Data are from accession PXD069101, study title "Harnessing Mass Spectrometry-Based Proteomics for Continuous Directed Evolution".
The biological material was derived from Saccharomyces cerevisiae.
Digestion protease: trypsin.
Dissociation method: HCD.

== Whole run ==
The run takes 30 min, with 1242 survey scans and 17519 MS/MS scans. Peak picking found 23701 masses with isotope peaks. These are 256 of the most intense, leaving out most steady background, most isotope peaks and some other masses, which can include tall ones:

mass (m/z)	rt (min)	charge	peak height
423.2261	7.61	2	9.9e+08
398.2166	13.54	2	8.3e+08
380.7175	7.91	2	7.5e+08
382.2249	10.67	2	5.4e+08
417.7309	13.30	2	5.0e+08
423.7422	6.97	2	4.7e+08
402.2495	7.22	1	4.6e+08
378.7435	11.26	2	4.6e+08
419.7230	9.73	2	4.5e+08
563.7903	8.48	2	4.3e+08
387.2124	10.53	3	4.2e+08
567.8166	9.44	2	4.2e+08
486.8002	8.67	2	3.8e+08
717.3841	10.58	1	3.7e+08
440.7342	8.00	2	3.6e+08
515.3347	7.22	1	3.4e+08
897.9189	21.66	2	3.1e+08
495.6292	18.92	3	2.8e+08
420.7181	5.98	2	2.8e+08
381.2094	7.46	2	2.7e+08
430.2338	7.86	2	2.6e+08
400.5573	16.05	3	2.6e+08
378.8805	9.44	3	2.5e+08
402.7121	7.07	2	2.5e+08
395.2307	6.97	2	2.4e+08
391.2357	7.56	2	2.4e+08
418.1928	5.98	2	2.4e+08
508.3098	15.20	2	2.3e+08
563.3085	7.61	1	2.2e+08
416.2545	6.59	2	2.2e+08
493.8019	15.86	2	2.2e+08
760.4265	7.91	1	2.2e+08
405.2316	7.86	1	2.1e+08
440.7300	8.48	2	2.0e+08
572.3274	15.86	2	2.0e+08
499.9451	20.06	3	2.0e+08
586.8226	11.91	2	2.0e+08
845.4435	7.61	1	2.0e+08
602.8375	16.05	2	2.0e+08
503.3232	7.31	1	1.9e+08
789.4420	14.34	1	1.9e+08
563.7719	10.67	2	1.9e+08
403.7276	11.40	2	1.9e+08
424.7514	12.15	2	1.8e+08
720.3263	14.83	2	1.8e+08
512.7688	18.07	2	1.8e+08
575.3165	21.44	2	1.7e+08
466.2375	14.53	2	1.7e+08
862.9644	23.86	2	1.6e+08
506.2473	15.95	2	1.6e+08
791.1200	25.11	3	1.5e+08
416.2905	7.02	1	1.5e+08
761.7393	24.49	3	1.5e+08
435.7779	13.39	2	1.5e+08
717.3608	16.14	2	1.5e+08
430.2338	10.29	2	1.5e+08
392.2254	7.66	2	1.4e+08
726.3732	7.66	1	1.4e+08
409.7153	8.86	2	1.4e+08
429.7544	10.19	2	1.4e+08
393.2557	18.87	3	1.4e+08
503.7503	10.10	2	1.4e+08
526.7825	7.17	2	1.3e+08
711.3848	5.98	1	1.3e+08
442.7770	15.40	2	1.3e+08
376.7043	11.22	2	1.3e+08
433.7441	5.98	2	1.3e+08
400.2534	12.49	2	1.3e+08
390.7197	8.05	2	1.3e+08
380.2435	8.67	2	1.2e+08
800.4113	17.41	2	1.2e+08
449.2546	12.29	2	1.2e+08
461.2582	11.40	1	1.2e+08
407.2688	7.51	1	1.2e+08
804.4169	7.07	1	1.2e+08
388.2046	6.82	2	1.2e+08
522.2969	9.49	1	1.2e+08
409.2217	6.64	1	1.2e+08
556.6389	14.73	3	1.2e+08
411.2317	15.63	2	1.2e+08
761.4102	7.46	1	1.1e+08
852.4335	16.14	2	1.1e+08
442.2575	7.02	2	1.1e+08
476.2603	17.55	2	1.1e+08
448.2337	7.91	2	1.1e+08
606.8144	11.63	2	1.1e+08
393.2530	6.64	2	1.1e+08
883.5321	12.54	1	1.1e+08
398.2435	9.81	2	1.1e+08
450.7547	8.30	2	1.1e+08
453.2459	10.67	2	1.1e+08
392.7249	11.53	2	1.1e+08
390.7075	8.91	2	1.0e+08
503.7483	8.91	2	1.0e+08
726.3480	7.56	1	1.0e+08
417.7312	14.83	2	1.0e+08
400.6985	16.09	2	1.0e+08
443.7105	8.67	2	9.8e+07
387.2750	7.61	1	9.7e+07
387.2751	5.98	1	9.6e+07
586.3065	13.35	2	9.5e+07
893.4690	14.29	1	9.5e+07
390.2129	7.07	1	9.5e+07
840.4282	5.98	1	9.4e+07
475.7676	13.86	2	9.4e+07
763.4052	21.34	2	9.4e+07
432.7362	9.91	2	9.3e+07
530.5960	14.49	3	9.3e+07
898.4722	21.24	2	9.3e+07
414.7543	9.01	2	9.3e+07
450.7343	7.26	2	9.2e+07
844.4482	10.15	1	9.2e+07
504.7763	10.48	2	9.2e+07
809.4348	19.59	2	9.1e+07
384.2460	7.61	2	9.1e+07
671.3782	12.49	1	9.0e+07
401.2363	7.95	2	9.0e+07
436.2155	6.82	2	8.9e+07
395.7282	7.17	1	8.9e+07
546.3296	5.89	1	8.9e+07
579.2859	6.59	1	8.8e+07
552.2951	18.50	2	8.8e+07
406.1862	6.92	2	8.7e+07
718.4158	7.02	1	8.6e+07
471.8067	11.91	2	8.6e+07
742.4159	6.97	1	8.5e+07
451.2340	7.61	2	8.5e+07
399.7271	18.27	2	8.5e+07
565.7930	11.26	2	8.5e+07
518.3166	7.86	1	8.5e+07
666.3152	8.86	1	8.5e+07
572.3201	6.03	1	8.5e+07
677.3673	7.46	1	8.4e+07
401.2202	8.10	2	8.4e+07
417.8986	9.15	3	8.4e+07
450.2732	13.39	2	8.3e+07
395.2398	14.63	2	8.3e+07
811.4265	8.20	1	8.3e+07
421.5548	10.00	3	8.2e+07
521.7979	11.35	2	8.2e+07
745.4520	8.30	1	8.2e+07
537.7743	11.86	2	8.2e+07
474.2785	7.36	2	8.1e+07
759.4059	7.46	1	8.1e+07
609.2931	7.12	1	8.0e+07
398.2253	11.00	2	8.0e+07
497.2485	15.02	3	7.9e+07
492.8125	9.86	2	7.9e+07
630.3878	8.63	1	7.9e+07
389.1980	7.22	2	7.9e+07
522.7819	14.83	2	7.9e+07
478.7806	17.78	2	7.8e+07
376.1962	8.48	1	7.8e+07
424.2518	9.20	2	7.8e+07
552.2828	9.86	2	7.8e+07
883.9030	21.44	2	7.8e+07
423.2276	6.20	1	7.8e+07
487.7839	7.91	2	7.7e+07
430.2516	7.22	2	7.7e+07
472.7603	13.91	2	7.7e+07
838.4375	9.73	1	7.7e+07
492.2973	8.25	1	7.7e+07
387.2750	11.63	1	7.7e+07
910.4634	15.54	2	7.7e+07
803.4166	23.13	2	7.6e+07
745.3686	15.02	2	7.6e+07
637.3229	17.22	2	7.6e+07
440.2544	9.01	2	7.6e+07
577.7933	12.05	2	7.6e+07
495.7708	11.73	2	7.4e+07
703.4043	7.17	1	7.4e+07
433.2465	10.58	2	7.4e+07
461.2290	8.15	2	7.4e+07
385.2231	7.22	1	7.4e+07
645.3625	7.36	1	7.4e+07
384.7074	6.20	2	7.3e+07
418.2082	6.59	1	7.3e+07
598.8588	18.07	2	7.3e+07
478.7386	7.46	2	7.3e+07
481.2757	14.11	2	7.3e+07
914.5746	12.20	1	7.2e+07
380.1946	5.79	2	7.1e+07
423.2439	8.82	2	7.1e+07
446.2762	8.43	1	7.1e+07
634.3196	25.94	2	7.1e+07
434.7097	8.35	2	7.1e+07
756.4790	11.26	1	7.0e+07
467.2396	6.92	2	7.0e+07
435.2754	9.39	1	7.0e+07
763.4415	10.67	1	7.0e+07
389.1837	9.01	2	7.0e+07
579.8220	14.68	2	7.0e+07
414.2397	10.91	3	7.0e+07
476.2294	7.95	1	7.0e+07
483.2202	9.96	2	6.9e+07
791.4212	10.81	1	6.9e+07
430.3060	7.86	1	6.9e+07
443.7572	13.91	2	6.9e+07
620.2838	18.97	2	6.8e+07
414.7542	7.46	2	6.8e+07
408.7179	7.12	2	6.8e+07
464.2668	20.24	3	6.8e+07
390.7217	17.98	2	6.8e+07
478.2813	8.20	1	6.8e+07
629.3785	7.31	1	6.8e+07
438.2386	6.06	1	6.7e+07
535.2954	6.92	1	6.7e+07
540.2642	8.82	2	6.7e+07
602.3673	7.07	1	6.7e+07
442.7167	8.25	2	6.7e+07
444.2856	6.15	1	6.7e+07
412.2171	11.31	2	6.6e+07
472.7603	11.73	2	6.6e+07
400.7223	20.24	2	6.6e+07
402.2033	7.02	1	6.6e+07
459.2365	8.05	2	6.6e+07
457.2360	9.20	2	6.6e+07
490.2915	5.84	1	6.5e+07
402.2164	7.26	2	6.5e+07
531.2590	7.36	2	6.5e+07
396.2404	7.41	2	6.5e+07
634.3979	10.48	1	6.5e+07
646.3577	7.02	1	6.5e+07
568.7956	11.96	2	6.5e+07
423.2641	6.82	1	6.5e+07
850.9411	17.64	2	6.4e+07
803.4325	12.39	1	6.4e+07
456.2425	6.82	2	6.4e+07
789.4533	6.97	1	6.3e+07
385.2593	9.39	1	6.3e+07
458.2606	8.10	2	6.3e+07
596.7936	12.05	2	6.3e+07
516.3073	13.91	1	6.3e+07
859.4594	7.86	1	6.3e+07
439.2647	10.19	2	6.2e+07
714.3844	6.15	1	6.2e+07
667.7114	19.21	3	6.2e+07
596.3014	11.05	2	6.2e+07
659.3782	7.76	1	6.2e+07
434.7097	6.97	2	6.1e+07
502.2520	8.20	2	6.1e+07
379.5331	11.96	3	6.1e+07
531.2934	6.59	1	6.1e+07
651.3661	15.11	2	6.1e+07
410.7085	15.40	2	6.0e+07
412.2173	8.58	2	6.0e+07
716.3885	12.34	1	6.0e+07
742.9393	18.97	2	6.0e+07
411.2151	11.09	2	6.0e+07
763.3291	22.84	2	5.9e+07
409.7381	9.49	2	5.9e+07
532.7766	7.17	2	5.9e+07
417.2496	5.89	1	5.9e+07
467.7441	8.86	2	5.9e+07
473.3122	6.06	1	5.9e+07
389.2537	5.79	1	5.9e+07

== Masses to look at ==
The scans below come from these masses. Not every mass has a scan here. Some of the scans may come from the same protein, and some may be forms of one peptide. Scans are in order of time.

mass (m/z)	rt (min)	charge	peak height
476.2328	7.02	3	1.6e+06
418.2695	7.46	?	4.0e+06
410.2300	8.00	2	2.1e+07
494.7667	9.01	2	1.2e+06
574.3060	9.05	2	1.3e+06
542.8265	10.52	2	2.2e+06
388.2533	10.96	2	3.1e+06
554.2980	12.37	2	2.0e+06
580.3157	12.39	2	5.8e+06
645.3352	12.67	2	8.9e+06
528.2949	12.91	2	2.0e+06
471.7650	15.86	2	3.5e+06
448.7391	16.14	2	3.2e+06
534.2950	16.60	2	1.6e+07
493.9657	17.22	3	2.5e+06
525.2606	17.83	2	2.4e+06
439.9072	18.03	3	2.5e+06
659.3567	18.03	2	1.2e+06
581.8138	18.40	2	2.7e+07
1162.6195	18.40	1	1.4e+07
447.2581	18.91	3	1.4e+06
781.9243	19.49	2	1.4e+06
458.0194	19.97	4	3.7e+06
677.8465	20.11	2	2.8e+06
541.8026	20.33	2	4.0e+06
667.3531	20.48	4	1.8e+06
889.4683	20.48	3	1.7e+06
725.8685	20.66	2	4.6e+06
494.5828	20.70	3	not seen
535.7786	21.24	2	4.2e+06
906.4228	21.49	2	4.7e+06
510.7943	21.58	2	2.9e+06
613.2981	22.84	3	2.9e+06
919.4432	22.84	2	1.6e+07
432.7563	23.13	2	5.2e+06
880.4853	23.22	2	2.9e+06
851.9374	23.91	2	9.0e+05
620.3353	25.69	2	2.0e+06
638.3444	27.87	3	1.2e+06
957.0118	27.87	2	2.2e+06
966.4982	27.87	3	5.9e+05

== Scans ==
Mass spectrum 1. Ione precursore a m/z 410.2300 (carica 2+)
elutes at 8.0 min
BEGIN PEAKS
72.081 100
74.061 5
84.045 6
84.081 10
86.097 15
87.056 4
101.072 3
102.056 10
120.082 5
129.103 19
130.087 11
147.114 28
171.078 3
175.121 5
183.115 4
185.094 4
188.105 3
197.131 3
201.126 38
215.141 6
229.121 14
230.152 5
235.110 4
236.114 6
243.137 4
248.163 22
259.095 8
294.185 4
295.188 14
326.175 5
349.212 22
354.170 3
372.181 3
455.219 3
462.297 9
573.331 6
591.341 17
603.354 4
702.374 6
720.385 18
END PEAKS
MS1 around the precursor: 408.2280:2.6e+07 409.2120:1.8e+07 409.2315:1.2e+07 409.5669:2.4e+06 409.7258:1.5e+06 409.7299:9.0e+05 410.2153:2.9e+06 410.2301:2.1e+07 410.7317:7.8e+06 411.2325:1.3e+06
Suggested sequence: VEELTTK (99%)
Fragment annotation:
m/z 72.081: imm. V
m/z 74.061: imm. T
m/z 84.045: imm. E-H2O
m/z 84.081: imm. K-NH3
m/z 86.097: imm. L/I
m/z 102.056: imm. E
m/z 129.103: y1-H2O
m/z 130.087: y1-NH3
m/z 147.114: y1
m/z 197.131: int. LT-H2O
m/z 201.126: a2
m/z 215.141: int. LT
m/z 229.121: b2
m/z 230.152: y2-H2O
m/z 243.137: int. EL
m/z 248.163: y2
m/z 259.095: int. EE
m/z 349.212: y3
m/z 354.170: int. EEL-H2O
m/z 372.181: int. EEL
m/z 462.297: y4
m/z 573.331: y5-H2O
m/z 591.341: y5
m/z 702.374: y6-H2O
m/z 720.385: y6

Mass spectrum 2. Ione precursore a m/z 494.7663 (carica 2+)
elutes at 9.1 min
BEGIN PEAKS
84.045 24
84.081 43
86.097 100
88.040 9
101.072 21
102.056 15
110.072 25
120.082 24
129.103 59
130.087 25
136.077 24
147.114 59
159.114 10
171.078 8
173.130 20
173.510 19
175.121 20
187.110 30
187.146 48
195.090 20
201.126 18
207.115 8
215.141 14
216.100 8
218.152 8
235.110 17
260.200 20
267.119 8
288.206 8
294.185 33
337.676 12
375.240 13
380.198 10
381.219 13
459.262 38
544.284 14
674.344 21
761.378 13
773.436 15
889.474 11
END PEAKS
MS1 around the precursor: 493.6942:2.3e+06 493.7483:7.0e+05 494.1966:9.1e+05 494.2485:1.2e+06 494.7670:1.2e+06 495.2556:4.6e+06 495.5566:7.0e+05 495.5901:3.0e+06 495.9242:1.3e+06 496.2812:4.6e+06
Suggested sequence: TNGNNISIR (98%)
Fragment annotation:
m/z 86.097: imm. L/I
m/z 175.121: y1
m/z 216.100: b2
m/z 288.206: y2
m/z 375.240: y3
m/z 773.436: y7

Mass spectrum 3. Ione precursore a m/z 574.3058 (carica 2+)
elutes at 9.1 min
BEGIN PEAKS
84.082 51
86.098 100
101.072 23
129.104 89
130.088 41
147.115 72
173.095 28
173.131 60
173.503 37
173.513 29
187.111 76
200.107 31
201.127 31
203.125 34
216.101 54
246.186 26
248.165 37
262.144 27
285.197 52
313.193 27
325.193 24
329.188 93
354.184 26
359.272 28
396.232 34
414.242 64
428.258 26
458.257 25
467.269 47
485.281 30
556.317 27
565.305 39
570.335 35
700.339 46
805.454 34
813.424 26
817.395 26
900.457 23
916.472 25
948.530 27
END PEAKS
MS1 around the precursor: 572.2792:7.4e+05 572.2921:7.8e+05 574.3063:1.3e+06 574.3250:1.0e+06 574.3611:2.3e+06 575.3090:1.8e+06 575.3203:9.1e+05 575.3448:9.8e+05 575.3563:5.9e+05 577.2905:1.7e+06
Suggested sequence: GLRDEELSTK (90%)
Fragment annotation:
m/z 84.082: imm. K-NH3
m/z 86.098: imm. L/I
m/z 129.104: y1-H2O
m/z 130.088: y1-NH3
m/z 147.115: y1
m/z 248.165: y2
m/z 565.305: p-H2O²⁺
m/z 700.339: b6
m/z 813.424: b7
m/z 900.457: b8

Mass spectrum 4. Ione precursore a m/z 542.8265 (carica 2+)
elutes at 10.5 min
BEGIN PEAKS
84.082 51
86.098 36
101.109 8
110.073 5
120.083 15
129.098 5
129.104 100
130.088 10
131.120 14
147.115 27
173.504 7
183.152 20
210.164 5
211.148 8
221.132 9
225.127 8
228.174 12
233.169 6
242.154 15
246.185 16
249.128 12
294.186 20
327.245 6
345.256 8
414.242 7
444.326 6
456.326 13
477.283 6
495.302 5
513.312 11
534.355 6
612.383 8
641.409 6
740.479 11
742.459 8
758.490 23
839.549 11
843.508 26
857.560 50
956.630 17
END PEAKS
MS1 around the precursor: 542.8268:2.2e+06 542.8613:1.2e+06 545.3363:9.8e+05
Suggested sequence: LQTGQTPIVK (99%)
Fragment annotation:
m/z 84.082: imm. K-NH3
m/z 86.098: imm. L/I
m/z 101.109: imm. K
m/z 129.104: y1-H2O
m/z 130.088: y1-NH3
m/z 147.115: y1
m/z 225.127: b2-NH3
m/z 228.174: y2-H2O
m/z 242.154: b2
m/z 246.185: y2
m/z 456.326: y4
m/z 477.283: y9-H2O²⁺
m/z 742.459: y7
m/z 843.508: y8

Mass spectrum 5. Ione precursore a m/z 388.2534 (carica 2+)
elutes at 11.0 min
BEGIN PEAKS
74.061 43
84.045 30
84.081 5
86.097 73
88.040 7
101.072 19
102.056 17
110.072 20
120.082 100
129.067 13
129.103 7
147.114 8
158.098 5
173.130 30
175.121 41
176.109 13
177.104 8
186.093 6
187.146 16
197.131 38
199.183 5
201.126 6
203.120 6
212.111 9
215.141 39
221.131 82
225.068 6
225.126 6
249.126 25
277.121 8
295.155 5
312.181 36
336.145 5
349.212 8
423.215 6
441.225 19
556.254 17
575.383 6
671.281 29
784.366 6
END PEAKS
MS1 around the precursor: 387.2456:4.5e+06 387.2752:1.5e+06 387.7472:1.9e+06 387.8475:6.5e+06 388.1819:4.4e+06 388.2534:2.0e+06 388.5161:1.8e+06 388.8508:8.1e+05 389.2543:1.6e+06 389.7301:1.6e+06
Suggested sequence: SIIITTK (40%) / SILITTK (40%) / other (20%)
Fragment annotation (top candidate):
m/z 74.061: imm. T
m/z 84.081: imm. K-NH3
m/z 86.097: imm. L/I
m/z 129.103: y1-H2O
m/z 147.114: y1
m/z 173.130: a2
m/z 201.126: b2
m/z 349.212: y3
m/z 575.383: y5

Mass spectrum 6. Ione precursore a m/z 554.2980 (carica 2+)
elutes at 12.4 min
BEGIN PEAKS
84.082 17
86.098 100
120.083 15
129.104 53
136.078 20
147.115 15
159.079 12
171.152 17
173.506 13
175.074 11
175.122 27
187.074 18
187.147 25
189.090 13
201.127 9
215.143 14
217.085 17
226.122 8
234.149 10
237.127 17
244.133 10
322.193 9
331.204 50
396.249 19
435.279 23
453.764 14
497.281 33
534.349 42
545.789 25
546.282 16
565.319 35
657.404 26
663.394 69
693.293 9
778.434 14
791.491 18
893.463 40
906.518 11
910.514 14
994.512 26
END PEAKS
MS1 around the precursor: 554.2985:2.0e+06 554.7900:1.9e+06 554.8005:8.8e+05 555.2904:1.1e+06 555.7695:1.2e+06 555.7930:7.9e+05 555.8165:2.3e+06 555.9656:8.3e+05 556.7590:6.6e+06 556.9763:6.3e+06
Suggested sequence: ITDNVYQVR (99%)
Fragment annotation:
m/z 86.098: imm. L/I
m/z 136.078: imm. Y
m/z 175.122: y1
m/z 187.147: a2
m/z 215.143: b2
m/z 545.789: p-NH3²⁺
m/z 565.319: y4
m/z 778.434: y6
m/z 893.463: y7
m/z 994.512: y8
Apparently also in the isolation window: DSDKEVLFR (2+), giving y2 322.193, y3 435.279, y4 534.349, y5 663.394, y6 791.491, y7 906.518

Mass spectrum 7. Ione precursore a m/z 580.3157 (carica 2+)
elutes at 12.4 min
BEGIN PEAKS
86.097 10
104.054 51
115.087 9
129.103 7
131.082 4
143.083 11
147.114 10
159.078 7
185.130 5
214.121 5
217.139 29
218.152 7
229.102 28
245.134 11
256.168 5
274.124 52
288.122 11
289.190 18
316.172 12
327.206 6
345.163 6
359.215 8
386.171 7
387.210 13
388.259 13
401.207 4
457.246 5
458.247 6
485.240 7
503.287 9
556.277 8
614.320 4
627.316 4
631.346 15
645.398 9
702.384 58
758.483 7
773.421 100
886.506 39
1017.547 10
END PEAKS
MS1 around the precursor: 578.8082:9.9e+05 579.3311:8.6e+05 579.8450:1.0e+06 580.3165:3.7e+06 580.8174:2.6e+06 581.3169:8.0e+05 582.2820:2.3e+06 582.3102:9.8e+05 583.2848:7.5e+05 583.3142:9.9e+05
Suggested sequence: AAMLAAQDVAAK (99%)
Fragment annotation:
m/z 86.097: imm. L/I
m/z 104.054: imm. M
m/z 115.087: a2
m/z 129.103: y1-H2O
m/z 143.083: b2
m/z 147.114: y1
m/z 185.130: int. LA
m/z 217.139: int. ML-CO
m/z 218.152: y2
m/z 245.134: int. ML
m/z 256.168: int. LAA
m/z 274.124: b3
m/z 289.190: y3
m/z 316.172: int. AML
m/z 359.215: a4
m/z 386.171: int. AAQD
m/z 387.210: b4
m/z 388.259: y4
m/z 458.247: b5
m/z 503.287: y5
m/z 614.320: y6-NH3
m/z 631.346: y6
m/z 702.384: y7
m/z 773.421: y8
m/z 886.506: y9
m/z 1017.547: y10

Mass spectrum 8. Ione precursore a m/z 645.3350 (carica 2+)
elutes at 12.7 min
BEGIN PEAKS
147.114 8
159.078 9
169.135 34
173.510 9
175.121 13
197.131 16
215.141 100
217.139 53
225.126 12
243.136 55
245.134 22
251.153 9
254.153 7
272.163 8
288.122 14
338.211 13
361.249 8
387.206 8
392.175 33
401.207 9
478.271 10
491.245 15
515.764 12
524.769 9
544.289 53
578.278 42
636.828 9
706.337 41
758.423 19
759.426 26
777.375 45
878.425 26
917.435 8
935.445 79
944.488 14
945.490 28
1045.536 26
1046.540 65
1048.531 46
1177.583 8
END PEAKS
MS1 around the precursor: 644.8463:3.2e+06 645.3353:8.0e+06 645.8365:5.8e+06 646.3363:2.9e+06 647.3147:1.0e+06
Suggested sequence: IMTGELTPQSGR (90%)
Fragment annotation:
m/z 175.121: y1
m/z 217.139: a2
m/z 245.134: b2
m/z 288.122: int. TGE
m/z 401.207: int. TGEL
m/z 544.289: y5
m/z 636.828: p-NH3²⁺
m/z 758.423: y7
m/z 944.488: y9
m/z 1045.536: y10

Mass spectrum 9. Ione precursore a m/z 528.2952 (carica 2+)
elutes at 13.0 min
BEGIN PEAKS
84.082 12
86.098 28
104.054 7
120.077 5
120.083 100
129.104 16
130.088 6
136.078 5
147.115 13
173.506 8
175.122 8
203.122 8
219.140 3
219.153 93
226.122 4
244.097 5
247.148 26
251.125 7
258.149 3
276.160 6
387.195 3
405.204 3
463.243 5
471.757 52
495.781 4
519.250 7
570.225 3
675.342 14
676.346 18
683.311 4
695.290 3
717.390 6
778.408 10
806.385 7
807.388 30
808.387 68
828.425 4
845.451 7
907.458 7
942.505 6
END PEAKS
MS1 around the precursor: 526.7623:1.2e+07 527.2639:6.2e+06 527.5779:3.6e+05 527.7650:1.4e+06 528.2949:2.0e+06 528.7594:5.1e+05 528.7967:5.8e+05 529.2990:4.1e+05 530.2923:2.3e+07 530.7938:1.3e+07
Suggested sequence: IPQDNDLIK (99%)
Fragment annotation:
m/z 84.082: imm. K-NH3
m/z 86.098: imm. L/I
m/z 129.104: y1-H2O
m/z 130.088: y1-NH3
m/z 147.115: y1
m/z 463.243: y8-NH3²⁺
m/z 471.757: y8²⁺
m/z 570.225: int. PQDND
m/z 683.311: b6
m/z 717.390: y6
m/z 828.425: y7-NH3
m/z 845.451: y7
m/z 942.505: y8

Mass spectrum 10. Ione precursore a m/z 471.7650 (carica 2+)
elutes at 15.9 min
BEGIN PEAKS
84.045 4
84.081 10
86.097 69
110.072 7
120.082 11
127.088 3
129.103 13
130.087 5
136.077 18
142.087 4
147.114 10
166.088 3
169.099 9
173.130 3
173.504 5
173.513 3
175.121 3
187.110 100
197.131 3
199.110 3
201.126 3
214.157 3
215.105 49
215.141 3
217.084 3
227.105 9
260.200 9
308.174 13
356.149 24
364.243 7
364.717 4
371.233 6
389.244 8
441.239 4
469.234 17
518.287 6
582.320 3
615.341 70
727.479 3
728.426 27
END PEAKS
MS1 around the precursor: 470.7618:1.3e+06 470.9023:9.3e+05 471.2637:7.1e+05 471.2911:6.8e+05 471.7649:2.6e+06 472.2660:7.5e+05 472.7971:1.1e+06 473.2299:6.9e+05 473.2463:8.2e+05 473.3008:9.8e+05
Suggested sequence: DVLPEELK (99%)
Fragment annotation:
m/z 84.045: imm. E-H2O
m/z 84.081: imm. K-NH3
m/z 86.097: imm. L/I
m/z 129.103: y1-H2O
m/z 130.087: y1-NH3
m/z 147.114: y1
m/z 187.110: a2
m/z 199.110: int. PE-CO
m/z 215.105: b2
m/z 227.105: int. PE
m/z 260.200: y2
m/z 308.174: y5²⁺
m/z 356.149: int. PEE
m/z 364.717: y6²⁺
m/z 371.233: y3-H2O
m/z 389.244: y3
m/z 469.234: int. LPEE
m/z 518.287: y4
m/z 615.341: y5
m/z 728.426: y6

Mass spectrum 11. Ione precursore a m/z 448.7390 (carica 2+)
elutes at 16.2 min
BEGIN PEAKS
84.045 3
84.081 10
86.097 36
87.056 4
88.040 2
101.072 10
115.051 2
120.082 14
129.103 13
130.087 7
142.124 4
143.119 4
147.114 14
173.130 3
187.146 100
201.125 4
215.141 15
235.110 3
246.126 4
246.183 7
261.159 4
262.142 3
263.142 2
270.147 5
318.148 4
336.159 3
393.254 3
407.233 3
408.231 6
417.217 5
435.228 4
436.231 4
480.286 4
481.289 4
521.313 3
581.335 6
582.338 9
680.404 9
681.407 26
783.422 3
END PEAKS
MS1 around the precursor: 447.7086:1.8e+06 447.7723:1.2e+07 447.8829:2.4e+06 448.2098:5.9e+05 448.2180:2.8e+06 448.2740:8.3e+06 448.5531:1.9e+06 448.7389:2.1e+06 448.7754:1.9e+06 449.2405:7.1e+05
Suggested sequence: NNFLFNK (98%)
Fragment annotation:
m/z 84.081: imm. K-NH3
m/z 86.097: imm. L/I
m/z 87.056: a1
m/z 120.082: imm. F
m/z 129.103: y1-H2O
m/z 130.087: y1-NH3
m/z 147.114: y1
m/z 261.159: y2
m/z 408.231: y3
m/z 521.313: y4

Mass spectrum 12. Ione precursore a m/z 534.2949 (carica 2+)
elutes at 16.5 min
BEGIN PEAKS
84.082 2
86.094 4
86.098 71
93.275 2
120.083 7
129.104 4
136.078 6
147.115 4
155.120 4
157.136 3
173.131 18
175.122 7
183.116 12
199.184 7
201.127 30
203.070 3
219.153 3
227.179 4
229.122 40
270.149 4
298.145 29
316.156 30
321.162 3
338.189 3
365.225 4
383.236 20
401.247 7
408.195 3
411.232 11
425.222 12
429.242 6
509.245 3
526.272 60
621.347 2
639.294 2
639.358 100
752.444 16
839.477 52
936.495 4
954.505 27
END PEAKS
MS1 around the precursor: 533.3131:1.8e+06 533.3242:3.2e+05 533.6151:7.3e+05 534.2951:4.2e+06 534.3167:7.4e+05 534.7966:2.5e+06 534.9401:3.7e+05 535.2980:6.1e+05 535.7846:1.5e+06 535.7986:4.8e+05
Suggested sequence: LDSIITSYR (99%)
Fragment annotation:
m/z 86.098: imm. L/I
m/z 136.078: imm. Y
m/z 175.122: y1
m/z 199.184: int. II-CO
m/z 201.127: a2
m/z 203.070: int. DS
m/z 227.179: int. II
m/z 229.122: b2
m/z 298.145: b3-H2O
m/z 316.156: b3
m/z 321.162: y2-NH3
m/z 338.189: y2
m/z 401.247: a4
m/z 408.195: y3-NH3
m/z 411.232: b4-H2O
m/z 425.222: y3
m/z 429.242: b4
m/z 509.245: y4-NH3
m/z 526.272: y4
m/z 621.347: y5-H2O
m/z 639.358: y5
m/z 752.444: y6
m/z 839.477: y7
m/z 936.495: y8-H2O
m/z 954.505: y8

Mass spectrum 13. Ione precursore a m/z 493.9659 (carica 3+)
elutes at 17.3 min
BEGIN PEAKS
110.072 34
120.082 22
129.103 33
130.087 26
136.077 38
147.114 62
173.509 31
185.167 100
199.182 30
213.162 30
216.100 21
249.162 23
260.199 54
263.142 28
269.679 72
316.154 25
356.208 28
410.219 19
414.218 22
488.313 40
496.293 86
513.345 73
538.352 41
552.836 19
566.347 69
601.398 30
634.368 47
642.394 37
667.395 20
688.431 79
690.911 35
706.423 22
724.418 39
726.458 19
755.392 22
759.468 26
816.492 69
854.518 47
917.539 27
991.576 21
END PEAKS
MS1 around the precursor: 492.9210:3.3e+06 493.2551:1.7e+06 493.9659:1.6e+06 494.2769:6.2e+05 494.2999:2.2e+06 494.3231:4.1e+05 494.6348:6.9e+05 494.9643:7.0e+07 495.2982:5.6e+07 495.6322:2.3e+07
Suggested sequence: VLYIHQNVPGVLK (99%)
Fragment annotation:
m/z 110.072: imm. H
m/z 129.103: y1-H2O
m/z 130.087: y1-NH3
m/z 136.077: imm. Y
m/z 147.114: y1
m/z 185.167: a2
m/z 213.162: b2
m/z 260.199: y2
m/z 414.218: int. YIH
m/z 496.293: y9²⁺
m/z 513.345: y5
m/z 552.836: y10²⁺
m/z 634.368: y11²⁺
m/z 667.395: b12²⁺
m/z 690.911: y12²⁺
m/z 726.458: y7
m/z 854.518: y8
m/z 991.576: y9

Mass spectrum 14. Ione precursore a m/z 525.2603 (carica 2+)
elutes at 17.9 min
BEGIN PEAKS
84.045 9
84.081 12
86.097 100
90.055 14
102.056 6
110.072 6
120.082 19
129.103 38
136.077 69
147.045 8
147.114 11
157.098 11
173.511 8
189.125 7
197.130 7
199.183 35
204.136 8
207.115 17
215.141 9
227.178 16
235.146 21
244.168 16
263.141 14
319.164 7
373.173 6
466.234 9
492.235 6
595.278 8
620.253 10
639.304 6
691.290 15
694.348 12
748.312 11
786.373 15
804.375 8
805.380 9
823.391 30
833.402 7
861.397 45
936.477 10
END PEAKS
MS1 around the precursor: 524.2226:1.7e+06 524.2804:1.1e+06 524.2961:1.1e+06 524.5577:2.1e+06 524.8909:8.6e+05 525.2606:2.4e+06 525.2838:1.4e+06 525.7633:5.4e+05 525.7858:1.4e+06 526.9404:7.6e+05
Suggested sequence: YGDHFAIGVA (99%)
Fragment annotation:
m/z 86.097: imm. L/I
m/z 90.055: y1
m/z 110.072: imm. H
m/z 120.082: imm. F
m/z 129.103: int. GV-CO
m/z 136.077: imm. Y
m/z 157.098: int. GV
m/z 189.125: y2
m/z 620.253: b5
m/z 691.290: b6
m/z 804.375: b7
m/z 833.402: a8
m/z 861.397: b8

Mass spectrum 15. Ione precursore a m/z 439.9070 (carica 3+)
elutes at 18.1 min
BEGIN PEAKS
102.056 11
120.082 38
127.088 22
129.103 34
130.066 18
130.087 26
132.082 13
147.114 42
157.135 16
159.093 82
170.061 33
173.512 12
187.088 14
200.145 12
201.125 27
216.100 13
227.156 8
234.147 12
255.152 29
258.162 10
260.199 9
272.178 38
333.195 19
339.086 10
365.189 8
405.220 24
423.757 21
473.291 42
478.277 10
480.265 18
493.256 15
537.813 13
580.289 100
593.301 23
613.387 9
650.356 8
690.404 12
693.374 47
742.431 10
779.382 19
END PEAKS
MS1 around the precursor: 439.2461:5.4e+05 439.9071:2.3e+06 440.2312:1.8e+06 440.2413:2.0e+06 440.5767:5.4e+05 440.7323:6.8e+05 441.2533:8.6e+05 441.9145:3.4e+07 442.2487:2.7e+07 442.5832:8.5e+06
Suggested sequence: NEEVRPIFWK (99%)
Fragment annotation:
m/z 102.056: imm. E
m/z 120.082: imm. F
m/z 129.103: y1-H2O
m/z 130.087: y1-NH3
m/z 147.114: y1
m/z 159.093: imm. W
m/z 216.100: a2
m/z 333.195: y2
m/z 423.757: y6²⁺
m/z 473.291: y7²⁺
m/z 480.265: y3
m/z 537.813: y8²⁺
m/z 690.404: y5

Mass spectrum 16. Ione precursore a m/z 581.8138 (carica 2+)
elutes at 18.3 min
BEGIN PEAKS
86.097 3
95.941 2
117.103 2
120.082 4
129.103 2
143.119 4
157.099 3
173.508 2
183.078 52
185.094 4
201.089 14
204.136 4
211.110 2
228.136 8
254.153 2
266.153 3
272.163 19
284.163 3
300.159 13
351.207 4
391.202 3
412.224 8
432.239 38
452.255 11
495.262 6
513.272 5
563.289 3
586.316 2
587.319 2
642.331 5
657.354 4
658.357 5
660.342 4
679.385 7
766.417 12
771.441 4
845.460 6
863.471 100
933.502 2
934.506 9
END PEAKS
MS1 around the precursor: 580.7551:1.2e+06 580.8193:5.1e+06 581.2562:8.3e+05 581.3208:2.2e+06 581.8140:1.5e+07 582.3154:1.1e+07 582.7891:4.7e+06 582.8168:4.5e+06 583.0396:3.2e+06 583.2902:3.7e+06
Suggested sequence: [+42.0106]-SAVPSVQTFGK (99%)
Fragment annotation:
m/z 120.082: imm. F
m/z 129.103: y1-H2O
m/z 157.099: int. PS-CO
m/z 183.078: b2-H2O
m/z 185.094: int. PS
m/z 201.089: b2
m/z 204.136: y2
m/z 228.136: int. VQ
m/z 266.153: int. VPS-H2O
m/z 272.163: a3
m/z 284.163: int. VPS
m/z 300.159: b3
m/z 351.207: y3
m/z 412.224: int. PSVQ
m/z 432.239: y8²⁺
m/z 452.255: y4
m/z 513.272: int. PSVQT
m/z 563.289: y5-NH3
m/z 660.342: int. PSVQTF
m/z 679.385: y6
m/z 766.417: y7
m/z 845.460: y8-H2O
m/z 863.471: y8

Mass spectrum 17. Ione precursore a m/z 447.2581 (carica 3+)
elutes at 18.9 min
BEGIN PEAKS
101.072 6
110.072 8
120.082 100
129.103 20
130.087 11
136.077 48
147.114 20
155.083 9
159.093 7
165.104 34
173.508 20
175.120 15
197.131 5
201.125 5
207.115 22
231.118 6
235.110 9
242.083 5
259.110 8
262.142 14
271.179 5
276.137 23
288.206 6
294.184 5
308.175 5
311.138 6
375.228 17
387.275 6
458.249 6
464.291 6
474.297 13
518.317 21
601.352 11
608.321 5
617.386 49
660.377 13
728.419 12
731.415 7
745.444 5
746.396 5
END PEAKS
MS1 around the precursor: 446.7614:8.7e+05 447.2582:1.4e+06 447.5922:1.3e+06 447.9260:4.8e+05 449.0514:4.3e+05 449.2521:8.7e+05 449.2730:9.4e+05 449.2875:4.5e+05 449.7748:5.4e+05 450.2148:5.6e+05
Suggested sequence: QAQLNAIHGLFK (90%)
Fragment annotation:
m/z 101.072: a1
m/z 110.072: imm. H
m/z 120.082: imm. F
m/z 129.103: y1-H2O
m/z 130.087: y1-NH3
m/z 147.114: y1
m/z 294.184: y2
m/z 311.138: b3-NH3
m/z 458.249: b9-H2O²⁺
m/z 464.291: y4
m/z 601.352: y5
m/z 608.321: b6-H2O

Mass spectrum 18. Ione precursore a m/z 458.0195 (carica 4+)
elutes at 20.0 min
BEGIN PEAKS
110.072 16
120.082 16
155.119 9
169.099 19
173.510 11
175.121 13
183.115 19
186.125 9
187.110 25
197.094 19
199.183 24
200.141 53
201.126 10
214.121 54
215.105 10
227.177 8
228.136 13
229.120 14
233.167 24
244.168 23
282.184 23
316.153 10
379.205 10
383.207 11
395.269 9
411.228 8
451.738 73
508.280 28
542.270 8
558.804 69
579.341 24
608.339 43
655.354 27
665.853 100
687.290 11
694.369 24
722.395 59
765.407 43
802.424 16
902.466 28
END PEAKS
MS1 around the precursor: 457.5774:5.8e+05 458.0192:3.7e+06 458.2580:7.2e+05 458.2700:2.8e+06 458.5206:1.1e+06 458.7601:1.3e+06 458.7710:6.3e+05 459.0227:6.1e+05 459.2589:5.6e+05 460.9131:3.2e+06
Suggested sequence: unidentified

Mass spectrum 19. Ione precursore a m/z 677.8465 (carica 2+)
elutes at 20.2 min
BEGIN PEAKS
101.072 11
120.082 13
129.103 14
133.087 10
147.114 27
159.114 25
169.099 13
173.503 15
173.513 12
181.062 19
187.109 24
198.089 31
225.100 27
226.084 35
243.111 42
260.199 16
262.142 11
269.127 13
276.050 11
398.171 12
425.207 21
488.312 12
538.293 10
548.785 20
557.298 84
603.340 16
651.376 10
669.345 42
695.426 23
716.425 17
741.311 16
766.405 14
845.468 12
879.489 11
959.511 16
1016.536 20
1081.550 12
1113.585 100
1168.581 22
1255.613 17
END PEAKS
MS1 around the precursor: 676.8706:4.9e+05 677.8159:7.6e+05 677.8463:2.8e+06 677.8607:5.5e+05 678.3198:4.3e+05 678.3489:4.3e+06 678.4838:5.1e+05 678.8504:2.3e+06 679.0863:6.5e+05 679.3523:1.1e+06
Suggested sequence: VSSSDLDLLYDK (99%)
Fragment annotation:
m/z 129.103: y1-H2O
m/z 147.114: y1
m/z 159.114: a2
m/z 169.099: b2-H2O
m/z 187.109: b2
m/z 262.142: y2
m/z 425.207: y3
m/z 538.293: y4
m/z 651.376: y5
m/z 766.405: y6
m/z 879.489: y7
m/z 1081.550: y9
m/z 1168.581: y10
m/z 1255.613: y11

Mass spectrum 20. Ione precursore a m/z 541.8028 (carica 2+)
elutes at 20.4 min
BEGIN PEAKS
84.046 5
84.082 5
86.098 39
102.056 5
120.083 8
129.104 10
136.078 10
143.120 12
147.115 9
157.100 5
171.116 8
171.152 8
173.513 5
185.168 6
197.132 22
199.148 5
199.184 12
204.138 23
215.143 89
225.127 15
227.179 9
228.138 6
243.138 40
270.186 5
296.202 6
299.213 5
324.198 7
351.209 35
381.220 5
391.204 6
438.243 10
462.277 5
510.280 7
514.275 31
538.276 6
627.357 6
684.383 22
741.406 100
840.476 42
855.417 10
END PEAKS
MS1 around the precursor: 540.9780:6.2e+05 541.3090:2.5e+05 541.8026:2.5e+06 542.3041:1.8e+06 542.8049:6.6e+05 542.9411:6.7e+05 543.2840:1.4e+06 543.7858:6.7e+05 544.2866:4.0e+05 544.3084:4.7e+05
Suggested sequence: ELVGGIYFGK (99%)
Fragment annotation:
m/z 84.046: imm. E-H2O
m/z 84.082: imm. K-NH3
m/z 86.098: imm. L/I
m/z 102.056: a1
m/z 120.083: imm. F
m/z 129.104: y1-H2O
m/z 136.078: imm. Y
m/z 143.120: int. GI-CO
m/z 147.115: y1
m/z 157.100: int. VG
m/z 171.116: int. GI
m/z 204.138: y2
m/z 215.143: a2
m/z 225.127: b2-H2O
m/z 228.138: int. GGI
m/z 243.138: b2
m/z 270.186: int. LVG
m/z 324.198: b3-H2O
m/z 351.209: y3
m/z 381.220: b4-H2O
m/z 391.204: int. GGIY
m/z 438.243: b5-H2O
m/z 514.275: y4
m/z 627.357: y5
m/z 684.383: y6
m/z 741.406: y7
m/z 840.476: y8

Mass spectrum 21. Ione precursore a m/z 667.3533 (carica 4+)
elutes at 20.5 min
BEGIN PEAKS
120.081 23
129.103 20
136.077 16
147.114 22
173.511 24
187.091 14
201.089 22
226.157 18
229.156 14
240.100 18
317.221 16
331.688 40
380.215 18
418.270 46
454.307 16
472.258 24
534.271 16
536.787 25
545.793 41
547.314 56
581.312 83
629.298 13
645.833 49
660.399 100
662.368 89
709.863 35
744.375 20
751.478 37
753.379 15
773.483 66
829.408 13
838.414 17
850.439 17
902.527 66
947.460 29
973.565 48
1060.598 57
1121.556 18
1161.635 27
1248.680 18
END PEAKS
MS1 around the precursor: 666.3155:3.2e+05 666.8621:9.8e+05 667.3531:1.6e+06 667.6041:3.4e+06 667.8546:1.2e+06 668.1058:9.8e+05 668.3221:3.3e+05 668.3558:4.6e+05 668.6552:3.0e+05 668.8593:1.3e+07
Suggested sequence: KPIHADPPSFAEQSTSAEILETGIK (98%)
Fragment annotation:
m/z 120.081: imm. F
m/z 129.103: y1-H2O
m/z 147.114: y1
m/z 201.089: int. AE
m/z 226.157: b2
m/z 317.221: y3
m/z 331.688: b6²⁺
m/z 380.215: b7²⁺
m/z 418.270: y4
m/z 472.258: b9²⁺
m/z 534.271: int. PIHAD
m/z 536.787: b10-H2O²⁺
m/z 545.793: b10²⁺
m/z 547.314: y5
m/z 581.312: b11²⁺
m/z 629.298: int. PPSFAE
m/z 645.833: b12²⁺
m/z 660.399: y6
m/z 662.368: b6
m/z 709.863: b13²⁺
m/z 744.375: b14-H2O²⁺
m/z 753.379: b14²⁺
m/z 773.483: y7
m/z 838.414: b16-H2O²⁺
m/z 902.527: y8
m/z 947.460: b18²⁺
m/z 973.565: y9
m/z 1060.598: y10
m/z 1248.680: y12

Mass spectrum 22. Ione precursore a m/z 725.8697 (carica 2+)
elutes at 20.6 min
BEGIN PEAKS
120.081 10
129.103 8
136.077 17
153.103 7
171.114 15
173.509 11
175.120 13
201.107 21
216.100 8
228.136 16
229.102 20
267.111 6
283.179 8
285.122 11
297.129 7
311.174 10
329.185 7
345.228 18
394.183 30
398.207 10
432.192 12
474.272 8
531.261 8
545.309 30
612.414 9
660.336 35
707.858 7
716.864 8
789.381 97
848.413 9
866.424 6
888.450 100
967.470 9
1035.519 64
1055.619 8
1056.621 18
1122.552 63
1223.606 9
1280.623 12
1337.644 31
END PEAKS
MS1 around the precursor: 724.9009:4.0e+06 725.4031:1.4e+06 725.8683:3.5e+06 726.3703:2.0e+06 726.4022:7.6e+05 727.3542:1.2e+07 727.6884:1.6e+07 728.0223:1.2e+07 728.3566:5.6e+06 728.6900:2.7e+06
Suggested sequence: IGGTSFVEDAEGLR (99%)
Fragment annotation:
m/z 120.081: imm. F
m/z 153.103: b2-H2O
m/z 171.114: b2
m/z 175.120: y1
m/z 216.100: int. GGT
m/z 228.136: b3
m/z 311.174: b4-H2O
m/z 329.185: b4
m/z 345.228: y3
m/z 398.207: b5-H2O
m/z 474.272: y4
m/z 545.309: y5
m/z 660.336: y6
m/z 716.864: p-H2O²⁺
m/z 789.381: y7
m/z 888.450: y8
m/z 1035.519: y9
m/z 1122.552: y10
m/z 1223.606: y11
m/z 1280.623: y12
m/z 1337.644: y13

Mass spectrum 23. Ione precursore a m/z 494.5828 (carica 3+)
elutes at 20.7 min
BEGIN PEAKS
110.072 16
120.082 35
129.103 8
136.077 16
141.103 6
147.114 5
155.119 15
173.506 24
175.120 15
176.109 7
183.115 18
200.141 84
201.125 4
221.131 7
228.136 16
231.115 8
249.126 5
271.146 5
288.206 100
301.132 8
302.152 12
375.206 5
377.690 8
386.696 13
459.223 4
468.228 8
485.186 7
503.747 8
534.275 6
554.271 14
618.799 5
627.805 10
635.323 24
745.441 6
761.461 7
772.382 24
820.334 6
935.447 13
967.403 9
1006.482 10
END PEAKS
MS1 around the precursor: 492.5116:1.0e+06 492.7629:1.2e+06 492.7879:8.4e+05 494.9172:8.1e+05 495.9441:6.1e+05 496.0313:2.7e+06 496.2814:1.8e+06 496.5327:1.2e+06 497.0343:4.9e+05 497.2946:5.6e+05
Suggested sequence: NLFTAYHTMDIR (99%)
Fragment annotation:
m/z 110.072: imm. H
m/z 120.082: imm. F
m/z 136.077: imm. Y
m/z 175.120: y1
m/z 200.141: a2
m/z 221.131: int. FT-CO
m/z 228.136: b2
m/z 231.115: int. FT-H2O
m/z 249.126: int. FT
m/z 288.206: y2
m/z 301.132: int. YH
m/z 375.206: b3
m/z 377.690: y6-H2O²⁺
m/z 386.696: y6²⁺
m/z 459.223: b4-NH3
m/z 468.228: y7²⁺
m/z 485.186: int. HTMD
m/z 503.747: y8²⁺
m/z 534.275: y4
m/z 554.271: y9²⁺
m/z 618.799: y10-H2O²⁺
m/z 627.805: y10²⁺
m/z 635.323: y5
m/z 772.382: y6
m/z 935.447: y7
m/z 1006.482: y8

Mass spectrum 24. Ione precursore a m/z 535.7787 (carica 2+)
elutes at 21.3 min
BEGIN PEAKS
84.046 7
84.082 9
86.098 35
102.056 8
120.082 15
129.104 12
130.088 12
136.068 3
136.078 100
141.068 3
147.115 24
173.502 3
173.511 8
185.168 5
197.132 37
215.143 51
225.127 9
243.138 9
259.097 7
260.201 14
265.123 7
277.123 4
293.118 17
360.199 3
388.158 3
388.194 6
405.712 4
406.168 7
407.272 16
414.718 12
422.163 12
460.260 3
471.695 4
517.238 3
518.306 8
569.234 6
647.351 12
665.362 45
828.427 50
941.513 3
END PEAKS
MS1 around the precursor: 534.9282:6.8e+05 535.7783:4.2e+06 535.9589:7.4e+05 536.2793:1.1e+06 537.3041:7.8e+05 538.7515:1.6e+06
Suggested sequence: ELYEEFLK (99%)
Fragment annotation:
m/z 84.046: imm. E-H2O
m/z 84.082: imm. K-NH3
m/z 86.098: imm. L/I
m/z 102.056: a1
m/z 120.082: imm. F
m/z 129.104: y1-H2O
m/z 130.088: y1-NH3
m/z 136.078: imm. Y
m/z 147.115: y1
m/z 215.143: a2
m/z 225.127: b2-H2O
m/z 243.138: b2
m/z 259.097: int. EE
m/z 260.201: y2
m/z 265.123: int. YE-CO
m/z 277.123: int. EF
m/z 293.118: int. YE
m/z 388.158: int. EEF-H2O
m/z 388.194: b3-H2O
m/z 405.712: y6-H2O²⁺
m/z 406.168: int. EEF
m/z 407.272: y3
m/z 414.718: y6²⁺
m/z 422.163: int. YEE
m/z 517.238: b4-H2O
m/z 518.306: y4-H2O
m/z 569.234: int. YEEF
m/z 647.351: y5-H2O
m/z 665.362: y5
m/z 828.427: y6
m/z 941.513: y7

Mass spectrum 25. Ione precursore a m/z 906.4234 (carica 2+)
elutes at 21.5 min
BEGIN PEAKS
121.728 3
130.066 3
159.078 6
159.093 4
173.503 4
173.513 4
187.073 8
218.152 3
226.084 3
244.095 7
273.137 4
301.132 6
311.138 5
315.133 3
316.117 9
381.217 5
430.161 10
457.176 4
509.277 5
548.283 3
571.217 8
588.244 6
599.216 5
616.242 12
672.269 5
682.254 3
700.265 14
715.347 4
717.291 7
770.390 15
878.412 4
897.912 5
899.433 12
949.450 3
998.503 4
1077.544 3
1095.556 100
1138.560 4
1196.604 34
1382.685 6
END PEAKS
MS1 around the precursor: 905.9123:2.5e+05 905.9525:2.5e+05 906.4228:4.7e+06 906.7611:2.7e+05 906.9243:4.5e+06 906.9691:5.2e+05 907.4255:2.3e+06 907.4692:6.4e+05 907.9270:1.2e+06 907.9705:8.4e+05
Suggested sequence: DAENWTPVEGGFQYAK (99%)
Fragment annotation:
m/z 159.078: a2
m/z 159.093: imm. W
m/z 187.073: b2
m/z 218.152: y2
m/z 226.084: int. EN-H2O
m/z 244.095: int. EN
m/z 273.137: int. NW-CO
m/z 301.132: int. NW
m/z 315.133: int. AEN
m/z 316.117: b3
m/z 381.217: y3
m/z 430.161: b4
m/z 509.277: y4
m/z 548.283: y10²⁺
m/z 588.244: a5
m/z 599.216: b5-NH3
m/z 616.242: b5
m/z 700.265: b6-NH3
m/z 717.291: b6
m/z 770.390: y7
m/z 897.912: p-NH3²⁺
m/z 899.433: y8
m/z 998.503: y9
m/z 1077.544: y10-H2O
m/z 1095.556: y10
m/z 1196.604: y11
m/z 1382.685: y12

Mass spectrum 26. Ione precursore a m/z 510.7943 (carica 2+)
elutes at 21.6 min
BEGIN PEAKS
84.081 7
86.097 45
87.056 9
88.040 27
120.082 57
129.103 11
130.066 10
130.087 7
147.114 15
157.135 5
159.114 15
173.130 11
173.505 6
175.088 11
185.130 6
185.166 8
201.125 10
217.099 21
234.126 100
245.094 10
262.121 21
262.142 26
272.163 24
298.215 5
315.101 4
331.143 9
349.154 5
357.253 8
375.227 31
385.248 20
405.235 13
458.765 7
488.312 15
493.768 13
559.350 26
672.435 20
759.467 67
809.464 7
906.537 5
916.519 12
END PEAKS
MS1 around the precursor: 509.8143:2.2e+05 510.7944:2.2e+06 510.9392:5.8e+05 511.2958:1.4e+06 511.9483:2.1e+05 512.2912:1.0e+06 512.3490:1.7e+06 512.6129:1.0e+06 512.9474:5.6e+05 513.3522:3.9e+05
Suggested sequence: NFSLAIIDK (99%)
Fragment annotation:
m/z 84.081: imm. K-NH3
m/z 86.097: imm. L/I
m/z 87.056: a1
m/z 88.040: imm. D
m/z 120.082: imm. F
m/z 129.103: y1-H2O
m/z 130.087: y1-NH3
m/z 147.114: y1
m/z 157.135: int. LA-CO
m/z 173.130: int. SL-CO
m/z 185.130: int. LA
m/z 201.125: int. SL
m/z 234.126: a2
m/z 245.094: b2-NH3
m/z 262.121: b2
m/z 262.142: y2
m/z 272.163: int. SLA
m/z 298.215: int. LAI
m/z 331.143: b3-H2O
m/z 349.154: b3
m/z 375.227: y3
m/z 385.248: int. SLAI
m/z 488.312: y4
m/z 559.350: y5
m/z 672.435: y6
m/z 759.467: y7
m/z 906.537: y8

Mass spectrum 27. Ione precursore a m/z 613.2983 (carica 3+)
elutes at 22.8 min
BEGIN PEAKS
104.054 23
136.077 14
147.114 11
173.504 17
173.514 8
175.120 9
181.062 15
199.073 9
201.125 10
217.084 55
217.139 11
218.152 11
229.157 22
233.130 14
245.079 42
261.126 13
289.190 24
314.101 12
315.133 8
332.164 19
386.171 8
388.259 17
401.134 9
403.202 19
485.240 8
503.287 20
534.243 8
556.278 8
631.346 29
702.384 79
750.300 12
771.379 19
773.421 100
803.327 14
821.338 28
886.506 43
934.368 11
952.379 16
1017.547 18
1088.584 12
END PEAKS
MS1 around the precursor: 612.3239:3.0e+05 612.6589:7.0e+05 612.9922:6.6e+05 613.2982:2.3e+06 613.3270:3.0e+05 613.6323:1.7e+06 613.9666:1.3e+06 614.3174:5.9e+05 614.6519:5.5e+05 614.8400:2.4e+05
Relative to scan 7, the neutral mass is about 678.26 Da heavier. The peaks in common include that scan's y3, y4, y5, y6, y7, y8, y9 and y10. Shifted by that mass: that scan's b2 to 821.338 (b8 here), b3 to 952.379 (b9 here).
Suggested sequence: DESSPYAAMLAAQDVAAK (99%)
Fragment annotation:
m/z 104.054: imm. M
m/z 136.077: imm. Y
m/z 147.114: y1
m/z 201.125: y2-NH3
m/z 217.084: a2
m/z 218.152: y2
m/z 233.130: int. PY-CO
m/z 245.079: b2
m/z 261.126: int. PY
m/z 289.190: y3
m/z 314.101: b3-H2O
m/z 315.133: int. AQD
m/z 332.164: int. PYA
m/z 386.171: int. AAQD
m/z 388.259: y4
m/z 401.134: b4-H2O
m/z 403.202: int. PYAA
m/z 503.287: y5
m/z 534.243: int. PYAAM
m/z 631.346: y6
m/z 702.384: y7
m/z 750.300: b7
m/z 773.421: y8
m/z 803.327: b8-H2O
m/z 821.338: b8
m/z 886.506: y9
m/z 934.368: b9-H2O
m/z 952.379: b9
m/z 1017.547: y10
m/z 1088.584: y11

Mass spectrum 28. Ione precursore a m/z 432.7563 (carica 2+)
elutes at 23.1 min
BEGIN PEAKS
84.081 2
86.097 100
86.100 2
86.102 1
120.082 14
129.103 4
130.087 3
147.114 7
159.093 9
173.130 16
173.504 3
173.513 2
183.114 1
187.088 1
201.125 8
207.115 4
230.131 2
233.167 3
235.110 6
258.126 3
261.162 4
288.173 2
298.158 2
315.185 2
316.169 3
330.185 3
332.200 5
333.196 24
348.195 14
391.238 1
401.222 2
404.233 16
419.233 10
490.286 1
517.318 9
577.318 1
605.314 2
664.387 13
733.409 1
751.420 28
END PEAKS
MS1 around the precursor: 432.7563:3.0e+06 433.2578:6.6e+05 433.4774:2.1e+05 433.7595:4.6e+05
Suggested sequence: ISFLAWK (99%)
Fragment annotation:
m/z 84.081: imm. K-NH3
m/z 86.097: imm. L/I
m/z 120.082: imm. F
m/z 129.103: y1-H2O
m/z 130.087: y1-NH3
m/z 147.114: y1
m/z 159.093: imm. W
m/z 173.130: a2
m/z 183.114: b2-H2O
m/z 201.125: b2
m/z 207.115: int. SF-CO
m/z 230.131: int. AW-CO
m/z 233.167: int. FL-CO
m/z 235.110: int. SF
m/z 258.126: int. AW
m/z 261.162: int. FL
m/z 315.185: y2-H2O
m/z 316.169: y2-NH3
m/z 330.185: b3-H2O
m/z 332.200: int. FLA
m/z 333.196: y2
m/z 348.195: b3
m/z 404.233: y3
m/z 419.233: int. SFLA
m/z 517.318: y4
m/z 664.387: y5
m/z 733.409: y6-H2O
m/z 751.420: y6

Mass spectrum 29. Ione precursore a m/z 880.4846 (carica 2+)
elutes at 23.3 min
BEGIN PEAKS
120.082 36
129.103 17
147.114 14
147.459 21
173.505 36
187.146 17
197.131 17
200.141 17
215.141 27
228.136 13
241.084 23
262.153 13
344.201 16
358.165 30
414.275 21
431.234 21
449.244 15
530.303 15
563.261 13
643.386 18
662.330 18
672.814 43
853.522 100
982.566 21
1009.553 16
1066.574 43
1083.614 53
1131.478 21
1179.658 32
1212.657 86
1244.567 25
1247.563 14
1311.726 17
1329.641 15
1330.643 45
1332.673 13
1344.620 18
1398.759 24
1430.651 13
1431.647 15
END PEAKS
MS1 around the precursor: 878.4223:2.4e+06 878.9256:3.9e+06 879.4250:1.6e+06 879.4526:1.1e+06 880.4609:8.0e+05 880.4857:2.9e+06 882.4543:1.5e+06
Suggested sequence: ITFSVETEPLGTAGPLK (99%)
Fragment annotation:
m/z 120.082: imm. F
m/z 129.103: y1-H2O
m/z 147.114: y1
m/z 187.146: a2
m/z 197.131: b2-H2O
m/z 215.141: b2
m/z 344.201: b3-H2O
m/z 414.275: y4
m/z 431.234: b4-H2O
m/z 449.244: b4
m/z 530.303: b5-H2O
m/z 643.386: y7
m/z 853.522: y9
m/z 982.566: y10
m/z 1083.614: y11
m/z 1212.657: y12
m/z 1311.726: y13
m/z 1398.759: y14

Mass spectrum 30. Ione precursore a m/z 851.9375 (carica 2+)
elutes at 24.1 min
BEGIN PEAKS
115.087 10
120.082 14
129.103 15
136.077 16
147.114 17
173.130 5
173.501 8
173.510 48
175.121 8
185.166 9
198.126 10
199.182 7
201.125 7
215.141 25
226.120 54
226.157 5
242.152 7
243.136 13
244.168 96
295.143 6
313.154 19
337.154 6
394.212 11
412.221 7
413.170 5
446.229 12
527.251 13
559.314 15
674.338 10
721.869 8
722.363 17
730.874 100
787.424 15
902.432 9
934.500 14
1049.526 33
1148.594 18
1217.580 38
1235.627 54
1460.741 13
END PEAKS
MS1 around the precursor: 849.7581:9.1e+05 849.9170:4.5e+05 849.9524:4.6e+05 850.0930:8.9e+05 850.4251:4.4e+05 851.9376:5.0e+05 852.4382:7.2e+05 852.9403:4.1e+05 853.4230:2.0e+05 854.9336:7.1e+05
Suggested sequence: LEPQSVDFLDISDPK (99%)
Fragment annotation:
m/z 120.082: imm. F
m/z 129.103: y1-H2O
m/z 147.114: y1
m/z 173.130: int. IS-CO
m/z 198.126: int. PQ-CO
m/z 201.125: int. IS
m/z 215.141: a2
m/z 226.120: int. PQ
m/z 226.157: y2-H2O
m/z 243.136: b2
m/z 244.168: y2
m/z 295.143: int. PQS-H2O
m/z 313.154: int. PQS
m/z 412.221: int. PQSV
m/z 446.229: y4
m/z 527.251: int. PQSVD
m/z 559.314: y5
m/z 674.338: y6
m/z 721.869: y13-H2O²⁺
m/z 722.363: y13-NH3²⁺
m/z 730.874: y13²⁺
m/z 787.424: y7
m/z 934.500: y8
m/z 1049.526: y9
m/z 1148.594: y10
m/z 1235.627: y11
m/z 1460.741: y13

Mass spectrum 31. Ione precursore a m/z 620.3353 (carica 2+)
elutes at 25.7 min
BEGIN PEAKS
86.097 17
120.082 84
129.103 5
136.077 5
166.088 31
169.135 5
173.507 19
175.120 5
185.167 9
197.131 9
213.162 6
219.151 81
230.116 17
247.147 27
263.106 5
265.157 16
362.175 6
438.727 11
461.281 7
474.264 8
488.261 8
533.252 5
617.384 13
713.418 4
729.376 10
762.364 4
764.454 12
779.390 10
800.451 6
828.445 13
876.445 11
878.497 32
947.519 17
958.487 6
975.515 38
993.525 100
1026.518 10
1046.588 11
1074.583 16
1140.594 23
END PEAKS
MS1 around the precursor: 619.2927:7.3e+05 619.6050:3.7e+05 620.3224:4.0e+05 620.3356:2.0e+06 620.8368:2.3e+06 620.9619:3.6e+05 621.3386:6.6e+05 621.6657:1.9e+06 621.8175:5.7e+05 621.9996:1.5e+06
Suggested sequence: VFDNFRPVVF (99%)
Fragment annotation:
m/z 120.082: imm. F
m/z 166.088: y1
m/z 169.135: int. PV-CO
m/z 197.131: int. PV
m/z 219.151: a2
m/z 247.147: b2
m/z 263.106: int. FD
m/z 265.157: y2
m/z 362.175: b3
m/z 438.727: b7²⁺
m/z 461.281: y4
m/z 488.261: b8²⁺
m/z 533.252: int. DNFR
m/z 617.384: y5
m/z 762.364: b6-NH3
m/z 764.454: y6
m/z 779.390: b6
m/z 876.445: b7
m/z 878.497: y7
m/z 947.519: a8
m/z 958.487: b8-NH3
m/z 975.515: b8
m/z 993.525: y8
m/z 1046.588: a9
m/z 1074.583: b9
m/z 1140.594: y9

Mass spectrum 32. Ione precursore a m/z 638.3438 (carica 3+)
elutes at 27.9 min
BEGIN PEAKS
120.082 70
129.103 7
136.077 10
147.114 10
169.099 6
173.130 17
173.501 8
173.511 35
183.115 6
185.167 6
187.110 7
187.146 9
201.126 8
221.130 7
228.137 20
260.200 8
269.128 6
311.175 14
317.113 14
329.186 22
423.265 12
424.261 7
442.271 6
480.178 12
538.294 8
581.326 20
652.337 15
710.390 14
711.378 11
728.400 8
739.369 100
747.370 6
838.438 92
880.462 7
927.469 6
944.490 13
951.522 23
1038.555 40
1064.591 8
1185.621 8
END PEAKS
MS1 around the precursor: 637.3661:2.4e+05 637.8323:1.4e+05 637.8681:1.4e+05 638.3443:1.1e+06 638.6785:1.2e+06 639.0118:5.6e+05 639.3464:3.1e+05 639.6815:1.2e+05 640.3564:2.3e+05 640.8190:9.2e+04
Suggested sequence: LNTIGQTFSIVSNDYLK (99%)
Fragment annotation:
m/z 120.082: imm. F
m/z 129.103: y1-H2O
m/z 136.077: imm. Y
m/z 147.114: y1
m/z 169.099: int. VS-H2O
m/z 173.130: int. SI-CO
m/z 183.115: int. SI-H2O
m/z 187.110: int. VS
m/z 201.126: int. SI
m/z 228.137: b2
m/z 260.200: y2
m/z 311.175: b3-H2O
m/z 317.113: int. SND
m/z 329.186: b3
m/z 423.265: y3
m/z 424.261: b4-H2O
m/z 442.271: b4
m/z 480.178: int. SNDY
m/z 538.294: y4
m/z 652.337: y5
m/z 710.390: b7-H2O
m/z 711.378: b7-NH3
m/z 728.400: b7
m/z 739.369: y6
m/z 838.438: y7
m/z 944.490: b9-H2O
m/z 951.522: y8
m/z 1038.555: y9
m/z 1185.621: y10

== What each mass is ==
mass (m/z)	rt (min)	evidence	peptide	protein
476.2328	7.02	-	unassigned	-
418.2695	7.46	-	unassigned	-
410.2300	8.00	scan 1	VEELTTK	TIF1
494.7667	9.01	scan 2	TNGNNISIR	PAN5
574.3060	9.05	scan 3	GLRDEELSTK	YER156C
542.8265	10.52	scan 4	LQTGQTPIVK	RPA135
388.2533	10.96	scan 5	SIIITTK (only a guess)	RVB2 (or a close relative), if the peptide is right
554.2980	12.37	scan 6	ITDNVYQVR	BDS1
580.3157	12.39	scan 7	AAMLAAQDVAAK	RPS14A (or a close relative)
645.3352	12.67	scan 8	IMTGELTPQSGR	ARB1
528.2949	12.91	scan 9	IPQDNDLIK	CRM1
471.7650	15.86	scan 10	DVLPEELK	THR4
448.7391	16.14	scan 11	NNFLFNK	BCY1
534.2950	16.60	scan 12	LDSIITSYR	PDA1
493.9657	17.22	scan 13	VLYIHQNVPGVLK	SER3
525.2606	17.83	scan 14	YGDHFAIGVA	MET13
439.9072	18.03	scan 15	NEEVRPIFWK	MET13
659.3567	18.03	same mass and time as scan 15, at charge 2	NEEVRPIFWK	MET13
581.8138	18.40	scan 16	[+42.0106]-SAVPSVQTFGK	RPS16A
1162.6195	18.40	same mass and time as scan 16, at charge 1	[+42.0106]-SAVPSVQTFGK	RPS16A
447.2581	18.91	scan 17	QAQLNAIHGLFK	BDS1
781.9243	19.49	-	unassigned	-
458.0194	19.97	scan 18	unassigned	-
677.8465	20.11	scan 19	VSSSDLDLLYDK	YER156C
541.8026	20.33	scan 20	ELVGGIYFGK	LEU2
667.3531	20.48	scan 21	KPIHADPPSFAEQSTSAEILETGIK	ATP2
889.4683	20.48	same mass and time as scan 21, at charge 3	KPIHADPPSFAEQSTSAEILETGIK	ATP2
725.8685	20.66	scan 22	IGGTSFVEDAEGLR	TIF1
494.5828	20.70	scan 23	NLFTAYHTMDIR	EHT1
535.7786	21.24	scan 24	ELYEEFLK	DTD1
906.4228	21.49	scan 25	DAENWTPVEGGFQYAK	MET13
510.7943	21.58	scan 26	NFSLAIIDK	PRE4
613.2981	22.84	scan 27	DESSPYAAMLAAQDVAAK	RPS14A (or a close relative)
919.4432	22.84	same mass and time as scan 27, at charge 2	DESSPYAAMLAAQDVAAK	RPS14A (or a close relative)
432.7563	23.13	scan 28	ISFLAWK	MET13
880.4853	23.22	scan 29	ITFSVETEPLGTAGPLK	PSA1
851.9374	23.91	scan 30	LEPQSVDFLDISDPK	UFD1
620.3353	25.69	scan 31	VFDNFRPVVF	KAP123
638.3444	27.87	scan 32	LNTIGQTFSIVSNDYLK	PST1
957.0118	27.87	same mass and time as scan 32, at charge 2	LNTIGQTFSIVSNDYLK	PST1
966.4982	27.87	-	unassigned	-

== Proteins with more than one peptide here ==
- Scans 1 and 22: 2 peptides of ATP-dependent RNA helicase eIF4A (TIF1, P10081). These scans cover residues 125-138 and 273-279 of its 395 residues.
- Scans 3 and 19: 2 peptides of MYG1 protein YER156C (YER156C, P40093). These scans cover residues 116-127 and 296-305 of its 338 residues.
- Scans 6 and 17: 2 peptides of Alkyl/aryl-sulfatase BDS1 (BDS1, Q08347). These scans cover residues 91-111 of its 646 residues.
- Scans 7 and 27: 2 peptides of Small ribosomal subunit protein uS11A (RPS14A, P06367). These scans cover residues 53-70 of its 137 residues. Each could also come from a close relative.
- Scans 14, 15, 25 and 28: 4 peptides of Methylenetetrahydrofolate reductase 2 (MET13, P53128). These scans cover residues 120-135, 145-154, 326-335 and 537-543 of its 600 residues.